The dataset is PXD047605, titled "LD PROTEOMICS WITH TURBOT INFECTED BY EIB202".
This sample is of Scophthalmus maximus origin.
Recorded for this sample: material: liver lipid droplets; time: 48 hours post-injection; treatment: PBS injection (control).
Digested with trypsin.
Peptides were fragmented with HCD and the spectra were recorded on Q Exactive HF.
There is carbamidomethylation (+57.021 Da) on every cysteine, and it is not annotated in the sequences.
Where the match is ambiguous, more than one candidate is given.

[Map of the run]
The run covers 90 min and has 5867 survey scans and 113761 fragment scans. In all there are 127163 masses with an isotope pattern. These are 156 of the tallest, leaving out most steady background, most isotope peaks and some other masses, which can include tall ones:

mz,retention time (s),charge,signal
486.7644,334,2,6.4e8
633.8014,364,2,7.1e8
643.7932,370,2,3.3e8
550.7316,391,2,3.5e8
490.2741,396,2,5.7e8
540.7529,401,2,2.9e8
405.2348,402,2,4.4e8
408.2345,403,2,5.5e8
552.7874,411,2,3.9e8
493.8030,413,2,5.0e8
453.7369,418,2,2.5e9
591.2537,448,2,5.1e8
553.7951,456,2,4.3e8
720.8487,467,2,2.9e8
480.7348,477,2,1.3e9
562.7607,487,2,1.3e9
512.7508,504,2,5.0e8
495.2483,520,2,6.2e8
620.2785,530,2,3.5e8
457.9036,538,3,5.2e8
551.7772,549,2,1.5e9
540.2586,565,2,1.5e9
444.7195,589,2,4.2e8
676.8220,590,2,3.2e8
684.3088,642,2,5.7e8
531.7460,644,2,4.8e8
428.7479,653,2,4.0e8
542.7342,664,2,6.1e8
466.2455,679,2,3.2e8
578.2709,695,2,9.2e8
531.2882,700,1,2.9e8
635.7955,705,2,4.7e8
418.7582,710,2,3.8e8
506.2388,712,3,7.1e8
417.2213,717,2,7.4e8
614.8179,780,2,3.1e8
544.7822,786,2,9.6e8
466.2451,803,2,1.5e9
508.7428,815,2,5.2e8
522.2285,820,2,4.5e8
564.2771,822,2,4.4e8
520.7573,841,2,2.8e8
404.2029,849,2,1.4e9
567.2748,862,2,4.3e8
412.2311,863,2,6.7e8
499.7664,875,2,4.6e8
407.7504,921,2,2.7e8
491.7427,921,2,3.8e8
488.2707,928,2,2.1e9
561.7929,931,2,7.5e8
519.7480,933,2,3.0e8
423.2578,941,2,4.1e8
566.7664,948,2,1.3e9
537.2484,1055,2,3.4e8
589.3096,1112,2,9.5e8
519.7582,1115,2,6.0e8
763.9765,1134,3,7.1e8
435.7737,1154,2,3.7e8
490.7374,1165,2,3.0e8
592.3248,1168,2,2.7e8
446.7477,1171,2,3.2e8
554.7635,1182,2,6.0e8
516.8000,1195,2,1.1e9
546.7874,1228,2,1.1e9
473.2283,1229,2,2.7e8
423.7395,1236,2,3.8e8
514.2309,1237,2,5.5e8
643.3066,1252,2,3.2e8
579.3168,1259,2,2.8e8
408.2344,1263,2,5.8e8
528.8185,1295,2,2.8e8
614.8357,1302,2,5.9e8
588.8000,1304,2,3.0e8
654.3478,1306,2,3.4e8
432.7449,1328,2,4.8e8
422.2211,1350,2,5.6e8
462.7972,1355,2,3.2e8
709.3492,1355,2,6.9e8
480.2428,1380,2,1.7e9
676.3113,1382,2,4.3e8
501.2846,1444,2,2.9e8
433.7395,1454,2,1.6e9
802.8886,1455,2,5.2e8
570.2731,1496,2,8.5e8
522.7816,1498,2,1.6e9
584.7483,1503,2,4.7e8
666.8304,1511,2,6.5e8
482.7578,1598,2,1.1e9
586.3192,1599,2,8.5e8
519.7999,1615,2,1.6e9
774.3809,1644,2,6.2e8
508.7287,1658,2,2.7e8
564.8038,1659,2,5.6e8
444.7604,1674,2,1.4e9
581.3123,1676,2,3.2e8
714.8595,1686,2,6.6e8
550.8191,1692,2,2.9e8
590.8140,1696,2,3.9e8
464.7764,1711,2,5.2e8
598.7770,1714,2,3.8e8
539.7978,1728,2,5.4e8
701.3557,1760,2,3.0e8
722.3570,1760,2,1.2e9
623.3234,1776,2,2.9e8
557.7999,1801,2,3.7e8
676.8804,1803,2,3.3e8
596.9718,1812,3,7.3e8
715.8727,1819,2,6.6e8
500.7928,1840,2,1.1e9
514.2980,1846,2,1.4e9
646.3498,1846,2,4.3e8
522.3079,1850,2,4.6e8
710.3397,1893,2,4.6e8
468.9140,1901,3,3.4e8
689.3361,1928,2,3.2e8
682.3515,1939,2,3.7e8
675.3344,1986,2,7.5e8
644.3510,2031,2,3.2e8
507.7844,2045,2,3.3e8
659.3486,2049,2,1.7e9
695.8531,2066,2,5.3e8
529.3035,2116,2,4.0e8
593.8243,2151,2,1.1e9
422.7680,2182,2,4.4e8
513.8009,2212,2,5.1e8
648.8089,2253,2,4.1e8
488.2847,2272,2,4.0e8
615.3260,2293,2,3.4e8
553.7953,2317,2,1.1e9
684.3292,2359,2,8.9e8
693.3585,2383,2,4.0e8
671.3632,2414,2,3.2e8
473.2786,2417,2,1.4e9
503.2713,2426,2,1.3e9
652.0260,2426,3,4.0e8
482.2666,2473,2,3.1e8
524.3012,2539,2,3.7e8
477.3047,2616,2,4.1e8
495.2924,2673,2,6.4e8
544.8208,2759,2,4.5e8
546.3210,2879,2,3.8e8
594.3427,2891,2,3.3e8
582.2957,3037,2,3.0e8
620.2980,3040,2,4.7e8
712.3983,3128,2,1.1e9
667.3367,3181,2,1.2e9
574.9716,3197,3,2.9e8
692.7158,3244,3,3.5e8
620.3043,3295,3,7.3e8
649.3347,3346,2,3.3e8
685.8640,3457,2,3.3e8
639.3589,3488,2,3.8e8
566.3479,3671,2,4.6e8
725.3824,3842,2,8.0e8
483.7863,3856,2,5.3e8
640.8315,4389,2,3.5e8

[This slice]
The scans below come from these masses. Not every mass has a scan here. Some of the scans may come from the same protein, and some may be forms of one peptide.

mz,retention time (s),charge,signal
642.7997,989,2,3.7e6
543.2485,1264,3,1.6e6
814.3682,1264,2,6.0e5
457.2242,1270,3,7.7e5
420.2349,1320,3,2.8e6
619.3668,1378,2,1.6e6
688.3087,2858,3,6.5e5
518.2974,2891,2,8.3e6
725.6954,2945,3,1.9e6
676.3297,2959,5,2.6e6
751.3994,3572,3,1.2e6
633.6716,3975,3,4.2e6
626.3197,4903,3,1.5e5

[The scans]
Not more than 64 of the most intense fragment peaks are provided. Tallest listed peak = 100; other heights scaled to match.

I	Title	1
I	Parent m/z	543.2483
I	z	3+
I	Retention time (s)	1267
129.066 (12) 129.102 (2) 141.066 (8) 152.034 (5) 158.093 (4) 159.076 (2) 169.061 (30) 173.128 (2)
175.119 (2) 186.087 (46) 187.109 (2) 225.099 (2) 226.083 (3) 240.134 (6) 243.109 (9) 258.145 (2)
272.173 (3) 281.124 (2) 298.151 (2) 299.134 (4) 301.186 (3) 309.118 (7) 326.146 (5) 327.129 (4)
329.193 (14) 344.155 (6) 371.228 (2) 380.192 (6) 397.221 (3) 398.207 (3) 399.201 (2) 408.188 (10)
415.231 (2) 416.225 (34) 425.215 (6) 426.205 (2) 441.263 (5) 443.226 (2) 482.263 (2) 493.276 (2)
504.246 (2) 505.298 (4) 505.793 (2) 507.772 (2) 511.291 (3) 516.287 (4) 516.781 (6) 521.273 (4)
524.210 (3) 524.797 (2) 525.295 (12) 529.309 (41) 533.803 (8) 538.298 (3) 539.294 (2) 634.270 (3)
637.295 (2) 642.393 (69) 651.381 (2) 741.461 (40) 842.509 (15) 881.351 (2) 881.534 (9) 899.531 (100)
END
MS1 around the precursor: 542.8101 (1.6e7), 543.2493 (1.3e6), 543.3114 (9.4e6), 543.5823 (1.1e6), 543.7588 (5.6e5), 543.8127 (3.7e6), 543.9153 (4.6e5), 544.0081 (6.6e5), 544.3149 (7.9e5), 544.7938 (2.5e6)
Peak identities: 301.186 y(3) +PGK, 524.210 b(5), 637.295 b(6) +I, 881.351 b(8) +ED, 129.102 y(1)-H2O, 187.109 y(2)-NH3
Peptide: AHEGEIEDLDMSPGK (0.90)
Probably co-isolated: GQGTVLLSGPR/2 at m/z 542.81, with 175.119 y(1), 186.087 b(2), 243.109 b(3), 272.173 y(2), 329.193 y(3), 344.155 b(4), 416.225 y(4), 443.226 b(5), 529.309 y(5), 642.393 y(6), 741.461 y(7), 842.509 y(8), 899.531 y(9)

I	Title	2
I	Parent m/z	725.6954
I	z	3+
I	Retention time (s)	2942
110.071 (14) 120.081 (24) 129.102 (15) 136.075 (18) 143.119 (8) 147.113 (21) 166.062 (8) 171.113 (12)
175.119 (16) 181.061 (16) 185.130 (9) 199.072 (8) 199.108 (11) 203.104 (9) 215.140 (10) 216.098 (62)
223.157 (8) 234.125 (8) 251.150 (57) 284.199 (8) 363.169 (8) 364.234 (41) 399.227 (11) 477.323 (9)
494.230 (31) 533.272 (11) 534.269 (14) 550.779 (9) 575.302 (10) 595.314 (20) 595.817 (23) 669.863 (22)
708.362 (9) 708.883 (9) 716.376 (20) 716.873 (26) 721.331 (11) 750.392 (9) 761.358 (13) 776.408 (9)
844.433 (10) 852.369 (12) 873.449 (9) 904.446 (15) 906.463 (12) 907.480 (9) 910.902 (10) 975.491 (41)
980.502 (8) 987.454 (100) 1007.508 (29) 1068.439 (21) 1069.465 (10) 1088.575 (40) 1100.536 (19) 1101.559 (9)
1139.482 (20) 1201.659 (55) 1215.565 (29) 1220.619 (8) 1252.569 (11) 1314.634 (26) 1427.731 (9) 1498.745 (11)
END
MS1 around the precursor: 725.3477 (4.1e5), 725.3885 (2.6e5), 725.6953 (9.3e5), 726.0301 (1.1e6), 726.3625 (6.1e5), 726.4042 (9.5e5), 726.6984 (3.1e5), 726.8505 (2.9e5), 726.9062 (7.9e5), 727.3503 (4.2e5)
Peak identities: 147.113 y(1) +K, 575.302 y(4) +HQY, 761.358 y(6) +GE, 987.454 y(8) +PE, 494.230 y(8)^2, 1100.536 y(9) +L, 550.779 y(9)^2, 1215.565 y(10) +D, 1314.634 y(11) +V, 1427.731 y(12) +I, 1498.745 y(13) +A, 980.502 y(17)^2, 216.098 b(2) +SQ, 129.102 y(1)-H2O, 199.072 b(2)-NH3, 284.199 internal-VAI, 363.169 internal-NTF, 399.227 internal-AIVD, 110.071 immonium H, 120.081 immonium F, 136.075 immonium Y
Peptide: SQNTFVAIVDLPEGEHQYK (0.99)
Probably co-isolated: LHLIAQELPFDR/2 at m/z 726.40, with 175.119 y(1), 251.150 b(2), 364.234 b(3), 534.269 y(4), 975.491 y(8), 1088.575 y(9), 1201.659 y(10)

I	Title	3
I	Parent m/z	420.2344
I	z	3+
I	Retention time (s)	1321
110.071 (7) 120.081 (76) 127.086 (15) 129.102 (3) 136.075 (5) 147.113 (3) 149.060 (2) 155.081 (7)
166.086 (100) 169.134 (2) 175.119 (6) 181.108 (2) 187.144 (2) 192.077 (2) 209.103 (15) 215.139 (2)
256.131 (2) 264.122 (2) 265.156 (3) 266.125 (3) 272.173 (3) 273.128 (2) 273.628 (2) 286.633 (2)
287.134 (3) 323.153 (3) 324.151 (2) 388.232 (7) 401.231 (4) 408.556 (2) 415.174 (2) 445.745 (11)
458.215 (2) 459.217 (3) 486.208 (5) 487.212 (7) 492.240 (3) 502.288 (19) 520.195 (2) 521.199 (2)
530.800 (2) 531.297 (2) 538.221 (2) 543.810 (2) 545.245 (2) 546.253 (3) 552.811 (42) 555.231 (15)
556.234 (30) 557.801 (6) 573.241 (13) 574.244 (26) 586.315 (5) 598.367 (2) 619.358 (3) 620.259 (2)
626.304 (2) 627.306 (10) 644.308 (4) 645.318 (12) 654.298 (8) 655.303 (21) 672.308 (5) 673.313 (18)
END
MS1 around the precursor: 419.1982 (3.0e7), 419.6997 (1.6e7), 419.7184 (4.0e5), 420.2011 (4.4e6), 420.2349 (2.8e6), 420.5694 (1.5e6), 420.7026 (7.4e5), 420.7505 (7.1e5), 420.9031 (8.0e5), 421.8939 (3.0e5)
Peak identities: 175.119 y(1) +R, 619.358 y(5), 388.232 y(6)^2 +R, 445.745 y(7)^2 +D, 502.288 y(8)^2 +L, 552.811 y(9)^2 +T, 155.081 b(2) +GP, 256.131 b(3) +T, 543.810 y(9)-H2O^2, 127.086 a(2), 120.081 immonium F
Peptide: GPTLDRPTVFR (0.99)

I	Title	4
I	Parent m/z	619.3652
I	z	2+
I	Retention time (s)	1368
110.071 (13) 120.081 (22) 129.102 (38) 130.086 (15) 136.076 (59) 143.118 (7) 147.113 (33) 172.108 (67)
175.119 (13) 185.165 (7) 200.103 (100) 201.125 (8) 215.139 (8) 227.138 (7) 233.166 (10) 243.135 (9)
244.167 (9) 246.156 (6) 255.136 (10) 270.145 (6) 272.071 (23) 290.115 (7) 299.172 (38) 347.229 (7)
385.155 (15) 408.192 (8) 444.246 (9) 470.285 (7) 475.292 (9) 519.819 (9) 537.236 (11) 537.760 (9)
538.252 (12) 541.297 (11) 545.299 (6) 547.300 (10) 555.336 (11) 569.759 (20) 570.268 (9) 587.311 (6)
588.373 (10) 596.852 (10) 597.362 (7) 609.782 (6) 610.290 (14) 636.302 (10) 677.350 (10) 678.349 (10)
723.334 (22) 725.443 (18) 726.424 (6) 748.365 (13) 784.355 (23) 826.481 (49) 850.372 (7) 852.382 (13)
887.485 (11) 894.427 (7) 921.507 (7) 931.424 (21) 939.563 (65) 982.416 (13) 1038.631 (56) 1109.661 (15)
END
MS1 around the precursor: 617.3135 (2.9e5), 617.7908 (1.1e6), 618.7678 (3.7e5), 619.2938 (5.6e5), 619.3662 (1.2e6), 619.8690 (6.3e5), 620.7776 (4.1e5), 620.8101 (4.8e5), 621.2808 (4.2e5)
Peak identities: none made
Peptide: unidentified

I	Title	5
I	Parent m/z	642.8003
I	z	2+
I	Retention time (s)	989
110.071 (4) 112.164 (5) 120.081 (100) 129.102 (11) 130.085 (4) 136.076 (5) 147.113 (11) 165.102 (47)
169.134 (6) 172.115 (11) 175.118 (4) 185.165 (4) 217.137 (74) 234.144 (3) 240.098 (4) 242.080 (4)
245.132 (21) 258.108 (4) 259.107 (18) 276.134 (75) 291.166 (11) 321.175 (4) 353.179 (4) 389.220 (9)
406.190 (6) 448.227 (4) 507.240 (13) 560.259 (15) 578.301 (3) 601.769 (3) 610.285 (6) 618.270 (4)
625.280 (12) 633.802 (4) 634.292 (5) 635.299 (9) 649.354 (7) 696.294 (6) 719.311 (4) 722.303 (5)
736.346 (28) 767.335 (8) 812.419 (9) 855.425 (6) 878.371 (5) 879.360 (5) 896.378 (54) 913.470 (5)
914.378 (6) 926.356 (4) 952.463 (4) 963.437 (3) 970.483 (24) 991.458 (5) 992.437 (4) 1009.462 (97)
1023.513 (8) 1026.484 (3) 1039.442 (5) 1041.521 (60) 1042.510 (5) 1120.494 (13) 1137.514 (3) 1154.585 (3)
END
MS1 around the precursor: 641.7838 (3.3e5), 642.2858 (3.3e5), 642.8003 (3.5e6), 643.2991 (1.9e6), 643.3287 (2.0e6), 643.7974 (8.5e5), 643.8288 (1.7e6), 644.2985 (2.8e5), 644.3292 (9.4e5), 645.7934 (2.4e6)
Peak identities: 147.113 y(1) +K, 234.144 y(2) +S, 291.166 y(3) +G, 406.190 y(4) +D, 507.240 y(5) +T, 635.299 y(6) +Q, 736.346 y(7) +T, 896.378 y(8) +C, 1009.462 y(9) +L, 1137.514 y(10) +Q, 276.134 b(2) +FQ, 389.220 b(3) +L, 129.102 y(1)-H2O, 130.085 y(1)-NH3, 618.270 y(6)-NH3, 878.371 y(8)-H2O, 991.458 y(9)-H2O, 992.437 y(9)-NH3, 560.259 y(10)-H2O^2, 259.107 b(2)-NH3, 120.081 immonium F
Peptide: FQLCTQTDGSK (0.99)

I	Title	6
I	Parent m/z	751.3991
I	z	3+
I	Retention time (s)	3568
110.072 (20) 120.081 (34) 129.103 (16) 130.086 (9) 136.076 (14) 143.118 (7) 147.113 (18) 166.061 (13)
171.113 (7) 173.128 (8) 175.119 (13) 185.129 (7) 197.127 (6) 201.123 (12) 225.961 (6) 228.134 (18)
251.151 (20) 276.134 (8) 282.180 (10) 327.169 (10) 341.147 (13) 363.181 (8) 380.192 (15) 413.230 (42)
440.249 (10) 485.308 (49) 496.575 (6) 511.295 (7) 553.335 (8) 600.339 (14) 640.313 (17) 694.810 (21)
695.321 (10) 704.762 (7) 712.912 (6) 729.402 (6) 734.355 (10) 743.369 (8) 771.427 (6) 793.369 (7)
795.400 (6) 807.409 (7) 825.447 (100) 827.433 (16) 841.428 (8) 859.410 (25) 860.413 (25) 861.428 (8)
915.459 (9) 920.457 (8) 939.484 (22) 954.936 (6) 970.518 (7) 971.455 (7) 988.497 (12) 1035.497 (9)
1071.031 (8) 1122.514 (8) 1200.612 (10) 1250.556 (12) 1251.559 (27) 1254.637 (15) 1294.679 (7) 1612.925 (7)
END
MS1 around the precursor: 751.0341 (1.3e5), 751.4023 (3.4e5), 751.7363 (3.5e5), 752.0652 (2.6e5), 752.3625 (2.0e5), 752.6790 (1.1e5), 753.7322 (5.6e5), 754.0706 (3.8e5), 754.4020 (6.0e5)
Peak identities: 147.113 y(1) +K, 485.308 y(4) +PLQ, 600.339 y(5) +D, 825.447 y(7) +PQ, 413.230 y(7)^2, 939.484 y(8) +N, 1254.637 y(11) +SDL, 841.428 y(15)^2, 201.123 b(2) +IS, 771.427 b(8), 1200.612 b(12), 129.103 y(1)-H2O, 130.086 y(1)-NH3, 282.180 b(3)-H2O, 440.249 b(5)-H2O, 553.335 b(6)-H2O, 173.128 a(2), 341.147 internal-PQD
Peptide: ISVTGLAEVQSDLNPQDPLQK (0.99)

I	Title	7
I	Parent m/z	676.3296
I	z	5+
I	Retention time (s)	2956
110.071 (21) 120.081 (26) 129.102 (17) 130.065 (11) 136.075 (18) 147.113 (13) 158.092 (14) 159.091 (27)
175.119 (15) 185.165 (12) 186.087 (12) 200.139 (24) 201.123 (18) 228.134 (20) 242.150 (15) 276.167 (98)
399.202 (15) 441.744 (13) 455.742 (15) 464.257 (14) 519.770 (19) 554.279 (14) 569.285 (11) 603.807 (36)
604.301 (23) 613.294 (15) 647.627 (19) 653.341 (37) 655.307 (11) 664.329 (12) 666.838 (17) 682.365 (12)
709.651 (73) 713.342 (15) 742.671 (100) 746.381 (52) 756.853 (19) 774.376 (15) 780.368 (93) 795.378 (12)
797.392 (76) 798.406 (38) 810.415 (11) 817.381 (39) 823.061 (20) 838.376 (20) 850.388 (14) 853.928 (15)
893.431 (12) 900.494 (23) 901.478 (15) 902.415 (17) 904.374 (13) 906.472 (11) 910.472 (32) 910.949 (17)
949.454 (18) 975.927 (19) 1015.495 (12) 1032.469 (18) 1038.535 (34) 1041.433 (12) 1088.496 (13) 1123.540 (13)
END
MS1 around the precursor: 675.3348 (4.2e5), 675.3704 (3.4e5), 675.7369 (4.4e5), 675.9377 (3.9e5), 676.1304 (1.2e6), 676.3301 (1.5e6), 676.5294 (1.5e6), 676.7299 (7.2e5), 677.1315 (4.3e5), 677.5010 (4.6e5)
Peak identities: 175.119 y(1) +R, 276.167 y(2) +T, 904.374 y(7), 1041.433 y(8) +H, 713.342 y(12)^2, 756.853 y(13)^2 +S, 838.376 y(14)^2 +Y, 902.415 y(15)^2 +Q, 647.627 y(16)^3 +H, 709.651 y(18)^3 +GE, 742.671 y(19)^3 +V, 780.368 y(20)^3 +L, 823.061 y(21)^3 +Q, 186.087 b(2) +NA, 569.285 b(5) +VHF, 682.365 b(6) +L, 797.392 b(7) +D, 399.202 b(7)^2, 910.472 b(8) +L, 455.742 b(8)^2, 1038.535 b(9) +Q, 519.770 b(9)^2, 158.092 a(2), 201.123 internal-SL, 242.150 internal-LQ, 110.071 immonium H, 120.081 immonium F, 136.075 immonium Y
Peptide: NAVHFLDLQLVGEHQYSASLLHCHDTDTR at M+1 (0.99)

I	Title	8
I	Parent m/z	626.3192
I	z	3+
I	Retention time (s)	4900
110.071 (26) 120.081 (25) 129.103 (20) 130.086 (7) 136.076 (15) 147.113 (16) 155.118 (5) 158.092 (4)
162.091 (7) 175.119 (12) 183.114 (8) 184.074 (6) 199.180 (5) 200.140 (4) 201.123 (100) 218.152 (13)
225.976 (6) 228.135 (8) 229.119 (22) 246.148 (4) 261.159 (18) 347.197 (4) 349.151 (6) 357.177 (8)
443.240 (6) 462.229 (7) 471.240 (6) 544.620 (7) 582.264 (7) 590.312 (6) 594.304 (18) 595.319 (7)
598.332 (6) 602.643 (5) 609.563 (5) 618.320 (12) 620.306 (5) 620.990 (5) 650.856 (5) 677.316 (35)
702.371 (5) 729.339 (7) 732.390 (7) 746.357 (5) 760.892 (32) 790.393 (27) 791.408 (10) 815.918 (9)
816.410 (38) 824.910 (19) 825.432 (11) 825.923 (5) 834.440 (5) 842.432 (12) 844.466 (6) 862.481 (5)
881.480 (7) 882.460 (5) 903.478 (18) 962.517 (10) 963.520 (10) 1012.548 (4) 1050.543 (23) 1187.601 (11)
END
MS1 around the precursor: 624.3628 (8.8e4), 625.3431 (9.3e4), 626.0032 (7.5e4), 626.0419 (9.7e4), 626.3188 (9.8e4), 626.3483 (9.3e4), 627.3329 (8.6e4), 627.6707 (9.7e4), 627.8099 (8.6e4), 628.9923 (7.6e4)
Peak identities: none made
Peptide: no confident match

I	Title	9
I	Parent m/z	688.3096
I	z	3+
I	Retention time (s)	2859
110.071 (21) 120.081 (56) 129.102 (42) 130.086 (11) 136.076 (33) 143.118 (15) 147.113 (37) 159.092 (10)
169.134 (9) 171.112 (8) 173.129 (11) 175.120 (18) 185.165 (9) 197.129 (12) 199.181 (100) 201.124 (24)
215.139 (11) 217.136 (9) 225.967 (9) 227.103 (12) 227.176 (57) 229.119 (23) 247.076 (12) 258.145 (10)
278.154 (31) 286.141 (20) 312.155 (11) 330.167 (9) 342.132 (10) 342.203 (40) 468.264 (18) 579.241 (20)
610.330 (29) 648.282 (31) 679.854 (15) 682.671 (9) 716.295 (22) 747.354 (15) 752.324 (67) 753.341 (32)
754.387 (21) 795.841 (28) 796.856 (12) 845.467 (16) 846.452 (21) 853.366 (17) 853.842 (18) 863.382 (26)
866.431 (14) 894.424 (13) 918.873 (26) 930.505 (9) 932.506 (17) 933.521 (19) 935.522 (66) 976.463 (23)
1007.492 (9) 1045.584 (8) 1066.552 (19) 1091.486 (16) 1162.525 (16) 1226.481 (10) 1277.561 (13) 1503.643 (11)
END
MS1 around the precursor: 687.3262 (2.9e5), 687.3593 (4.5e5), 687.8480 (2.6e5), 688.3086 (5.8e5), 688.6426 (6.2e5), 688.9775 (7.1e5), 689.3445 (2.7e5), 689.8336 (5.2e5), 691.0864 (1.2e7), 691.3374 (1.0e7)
Peak identities: 147.113 y(1) +K, 278.154 y(2) +M, 579.241 y(5) +GED, 716.295 y(6) +H, 863.382 y(7) +F, 976.463 y(8) +I, 1091.486 y(9) +D, 1162.525 y(10) +A, 1277.561 y(11) +D, 1503.643 y(13) +PE, 752.324 y(13)^2, 795.841 y(14)^2 +S, 853.366 y(15)^2 +D, 918.873 y(16)^2 +M, 227.176 b(2) +IL, 129.102 y(1)-H2O, 130.086 y(1)-NH3, 199.181 a(2), 201.124 internal-DI-CO, 227.103 internal-PE, 229.119 internal-DI, 247.076 internal-MD, 342.132 internal-PED, 110.071 immonium H, 120.081 immonium F
Peptide: ILMDSPEDADIFHGEDMK (0.99)

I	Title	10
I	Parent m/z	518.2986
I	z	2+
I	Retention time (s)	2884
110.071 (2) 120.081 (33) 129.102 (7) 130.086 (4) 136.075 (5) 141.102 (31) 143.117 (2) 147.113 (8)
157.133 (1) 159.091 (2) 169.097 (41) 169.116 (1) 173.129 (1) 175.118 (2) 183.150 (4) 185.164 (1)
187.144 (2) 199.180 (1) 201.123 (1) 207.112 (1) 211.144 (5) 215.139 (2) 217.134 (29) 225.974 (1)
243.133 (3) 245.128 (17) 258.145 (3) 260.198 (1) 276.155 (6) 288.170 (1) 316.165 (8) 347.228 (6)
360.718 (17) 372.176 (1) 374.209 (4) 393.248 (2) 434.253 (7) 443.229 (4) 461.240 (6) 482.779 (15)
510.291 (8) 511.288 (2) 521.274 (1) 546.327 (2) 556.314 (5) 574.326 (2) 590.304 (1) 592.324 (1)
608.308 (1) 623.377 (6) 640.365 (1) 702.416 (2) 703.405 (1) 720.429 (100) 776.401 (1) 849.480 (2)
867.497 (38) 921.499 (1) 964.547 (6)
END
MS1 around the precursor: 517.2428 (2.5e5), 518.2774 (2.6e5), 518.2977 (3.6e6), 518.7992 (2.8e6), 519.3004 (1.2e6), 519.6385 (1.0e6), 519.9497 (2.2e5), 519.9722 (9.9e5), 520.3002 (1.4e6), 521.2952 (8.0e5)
Peak identities: 147.113 y(1) +K, 260.198 y(2) +I, 347.228 y(3) +S, 510.291 y(4) +Y, 623.377 y(5) +L, 720.429 y(6) +P, 360.718 y(6)^2, 867.497 y(7) +F, 434.253 y(7)^2, 964.547 y(8) +P, 482.779 y(8)^2, 169.097 b(2) +AP, 316.165 b(3) +F, 776.401 b(7), 129.102 y(1)-H2O, 130.086 y(1)-NH3, 702.416 y(6)-H2O, 703.405 y(6)-NH3, 849.480 y(7)-H2O, 141.102 a(2), 288.170 a(3), 173.129 internal-SI-CO, 183.150 internal-PL-CO, 201.123 internal-SI, 211.144 internal-PL, 217.134 internal-PF-CO, 245.128 internal-PF, 374.209 internal-PLY, 461.240 internal-PLYS, 521.274 internal-FPLY, 574.326 internal-PLYSI, 120.081 immonium F, 136.075 immonium Y
Peptide: APFPLYSIK (0.99)

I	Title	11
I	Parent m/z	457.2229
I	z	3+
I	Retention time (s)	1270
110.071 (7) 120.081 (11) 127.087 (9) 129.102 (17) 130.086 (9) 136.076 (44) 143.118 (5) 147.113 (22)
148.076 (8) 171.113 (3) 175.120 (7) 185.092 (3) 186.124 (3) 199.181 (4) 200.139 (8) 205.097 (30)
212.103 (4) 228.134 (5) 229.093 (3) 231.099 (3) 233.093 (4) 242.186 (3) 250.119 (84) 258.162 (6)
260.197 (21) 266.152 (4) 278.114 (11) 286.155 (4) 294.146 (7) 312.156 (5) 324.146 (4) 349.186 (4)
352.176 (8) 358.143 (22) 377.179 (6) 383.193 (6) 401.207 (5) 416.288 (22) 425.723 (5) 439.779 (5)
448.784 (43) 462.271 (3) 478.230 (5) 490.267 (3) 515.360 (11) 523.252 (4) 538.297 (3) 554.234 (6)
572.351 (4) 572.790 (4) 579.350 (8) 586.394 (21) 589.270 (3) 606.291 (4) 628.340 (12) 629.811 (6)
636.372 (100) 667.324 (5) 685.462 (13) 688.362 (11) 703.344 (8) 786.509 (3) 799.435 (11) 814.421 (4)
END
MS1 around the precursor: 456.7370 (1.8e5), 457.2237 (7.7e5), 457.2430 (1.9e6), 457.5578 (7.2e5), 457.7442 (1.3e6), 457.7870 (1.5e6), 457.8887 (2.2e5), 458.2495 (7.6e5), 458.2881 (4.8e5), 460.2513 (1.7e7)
Peak identities: 147.113 y(1) +K, 478.230 y(4) +MAE, 606.291 y(5) +Q, 703.344 y(6) +P, 352.176 y(6)^2, 324.146 b(2) +WH, 554.234 b(4) +ET, 667.324 b(5) +L, 129.102 y(1)-H2O, 130.086 y(1)-NH3, 589.270 y(5)-NH3, 110.071 immonium H
Peptide: WHETLPQMAEK (0.90)

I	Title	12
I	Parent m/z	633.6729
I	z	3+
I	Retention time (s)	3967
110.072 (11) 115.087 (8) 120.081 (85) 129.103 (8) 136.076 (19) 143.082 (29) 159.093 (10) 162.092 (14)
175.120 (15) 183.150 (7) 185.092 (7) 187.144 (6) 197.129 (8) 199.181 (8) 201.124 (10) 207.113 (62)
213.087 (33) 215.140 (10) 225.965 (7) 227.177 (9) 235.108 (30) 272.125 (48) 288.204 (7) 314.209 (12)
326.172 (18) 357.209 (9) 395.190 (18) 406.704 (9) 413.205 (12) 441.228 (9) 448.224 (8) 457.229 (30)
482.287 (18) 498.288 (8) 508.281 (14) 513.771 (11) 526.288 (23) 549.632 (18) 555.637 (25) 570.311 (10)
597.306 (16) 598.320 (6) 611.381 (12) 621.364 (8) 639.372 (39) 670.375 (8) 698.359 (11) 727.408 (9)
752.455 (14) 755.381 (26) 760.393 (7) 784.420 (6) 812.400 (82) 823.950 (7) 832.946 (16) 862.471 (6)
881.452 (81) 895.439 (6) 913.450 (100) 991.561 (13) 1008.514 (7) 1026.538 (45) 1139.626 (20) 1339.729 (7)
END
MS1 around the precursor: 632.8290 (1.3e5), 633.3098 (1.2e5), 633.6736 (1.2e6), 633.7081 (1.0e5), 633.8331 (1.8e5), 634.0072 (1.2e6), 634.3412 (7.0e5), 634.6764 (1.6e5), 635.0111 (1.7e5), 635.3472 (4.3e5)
Peak identities: 175.120 y(1) +R, 288.204 y(2) +I, 482.287 y(4) +GH, 597.306 y(5) +D, 698.359 y(6) +T, 755.381 y(7) +G, 812.400 y(8) +G, 406.704 y(8)^2, 913.450 y(9) +T, 457.229 y(9)^2, 1026.538 y(10) +L, 513.771 y(10)^2, 1139.626 y(11) +L, 570.311 y(11)^2, 1339.729 y(13) +SL, 670.375 y(13)^2, 784.420 y(15)^2 +DL, 832.946 y(16)^2 +P, 555.637 y(16)^3, 235.108 b(2) +FS, 760.393 b(7), 895.439 y(9)-H2O, 448.224 y(9)-H2O^2, 1008.514 y(10)-H2O, 823.950 y(16)-H2O^2, 207.113 a(2), 185.092 internal-SP, 187.144 internal-LT-CO, 197.129 internal-LT-H2O, 199.181 internal-LL-CO, 201.124 internal-LS, 213.087 internal-PD, 215.140 internal-LT, 227.177 internal-LL, 314.209 internal-LSL, 326.172 internal-PDL, 413.205 internal-SPDL, 526.288 internal-PDLSL, 639.372 internal-PDLSLL, 110.072 immonium H, 120.081 immonium F
Peptide: FSPDLSLLLTGGTDGHIR (0.99)

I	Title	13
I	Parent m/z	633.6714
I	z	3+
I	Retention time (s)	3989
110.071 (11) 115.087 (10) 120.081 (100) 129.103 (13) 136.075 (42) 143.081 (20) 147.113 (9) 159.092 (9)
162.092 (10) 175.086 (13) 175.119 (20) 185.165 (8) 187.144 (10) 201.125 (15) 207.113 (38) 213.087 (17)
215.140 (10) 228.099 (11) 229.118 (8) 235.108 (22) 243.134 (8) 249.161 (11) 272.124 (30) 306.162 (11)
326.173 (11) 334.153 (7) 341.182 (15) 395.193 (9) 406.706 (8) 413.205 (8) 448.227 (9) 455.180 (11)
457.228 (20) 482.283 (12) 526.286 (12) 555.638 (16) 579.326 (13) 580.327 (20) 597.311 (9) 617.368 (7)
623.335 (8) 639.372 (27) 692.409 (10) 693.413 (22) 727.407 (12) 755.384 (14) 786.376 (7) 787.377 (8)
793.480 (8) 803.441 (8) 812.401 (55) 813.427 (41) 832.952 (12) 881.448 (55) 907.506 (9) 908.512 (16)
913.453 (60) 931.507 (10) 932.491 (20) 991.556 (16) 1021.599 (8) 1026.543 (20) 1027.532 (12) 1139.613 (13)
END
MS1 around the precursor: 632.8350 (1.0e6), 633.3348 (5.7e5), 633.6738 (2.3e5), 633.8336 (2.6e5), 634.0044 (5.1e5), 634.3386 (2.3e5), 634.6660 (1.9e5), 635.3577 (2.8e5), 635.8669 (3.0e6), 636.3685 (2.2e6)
The same precursor as scan 12 and at about the same time. The peaks in common include scan 12's y(8), y(8)^2, y(9), y(9)^2, y(10), y(11), y(16)^2 and y(16)^3.
Peak identities: 175.119 y(1) +R, 482.283 y(4) +GHI, 597.311 y(5) +D, 755.384 y(7) +GT, 812.401 y(8) +G, 406.706 y(8)^2, 913.453 y(9) +T, 457.228 y(9)^2, 1026.543 y(10) +L, 1139.613 y(11) +L, 832.952 y(16)^2, 555.638 y(16)^3, 235.108 b(2) +FS, 448.227 y(9)-H2O^2, 207.113 a(2), 326.173 internal-PDL, 413.205 internal-SPDL, 526.286 internal-PDLSL, 639.372 internal-PDLSLL, 110.071 immonium H, 120.081 immonium F
Peptide: FSPDLSLLLTGGTDGHIR (0.99)

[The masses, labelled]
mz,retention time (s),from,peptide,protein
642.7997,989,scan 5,FQLCTQTDGSK,preb
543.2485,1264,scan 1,AHEGEIEDLDMSPGK,preb
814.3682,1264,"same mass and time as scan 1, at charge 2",AHEGEIEDLDMSPGK,preb
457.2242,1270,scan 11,WHETLPQMAEK,preb
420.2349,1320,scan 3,GPTLDRPTVFR,prkab1a
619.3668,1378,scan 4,unknown,-
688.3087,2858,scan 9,ILMDSPEDADIFHGEDMK,prkab1a
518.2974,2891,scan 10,APFPLYSIK,preb
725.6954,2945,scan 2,SQNTFVAIVDLPEGEHQYK,prkab1a
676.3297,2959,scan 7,NAVHFLDLQLVGEHQYSASLLHCHDTDTR at M+1,preb
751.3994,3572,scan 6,ISVTGLAEVQSDLNPQDPLQK,preb
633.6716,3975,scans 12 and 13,FSPDLSLLLTGGTDGHIR,preb
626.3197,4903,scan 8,unknown,-

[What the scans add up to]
- Scans 1, 5, 6, 7, 10, 11, 12 and 13: 7 peptides of Prolactin regulatory element binding (preb, A0A2U9CLR8). These scans cover residues 12-20, 43-71, 96-106, 152-172, 176-193, 208-222 and 248-258 of its 432 residues.
- Scans 2, 3 and 9: 3 peptides of Protein kinase, AMP-activated, beta 1 non-catalytic subunit, a (prkab1a, A0A8D3AZE9). These scans cover residues 33-50, 71-81 and 107-125 of its 272 residues.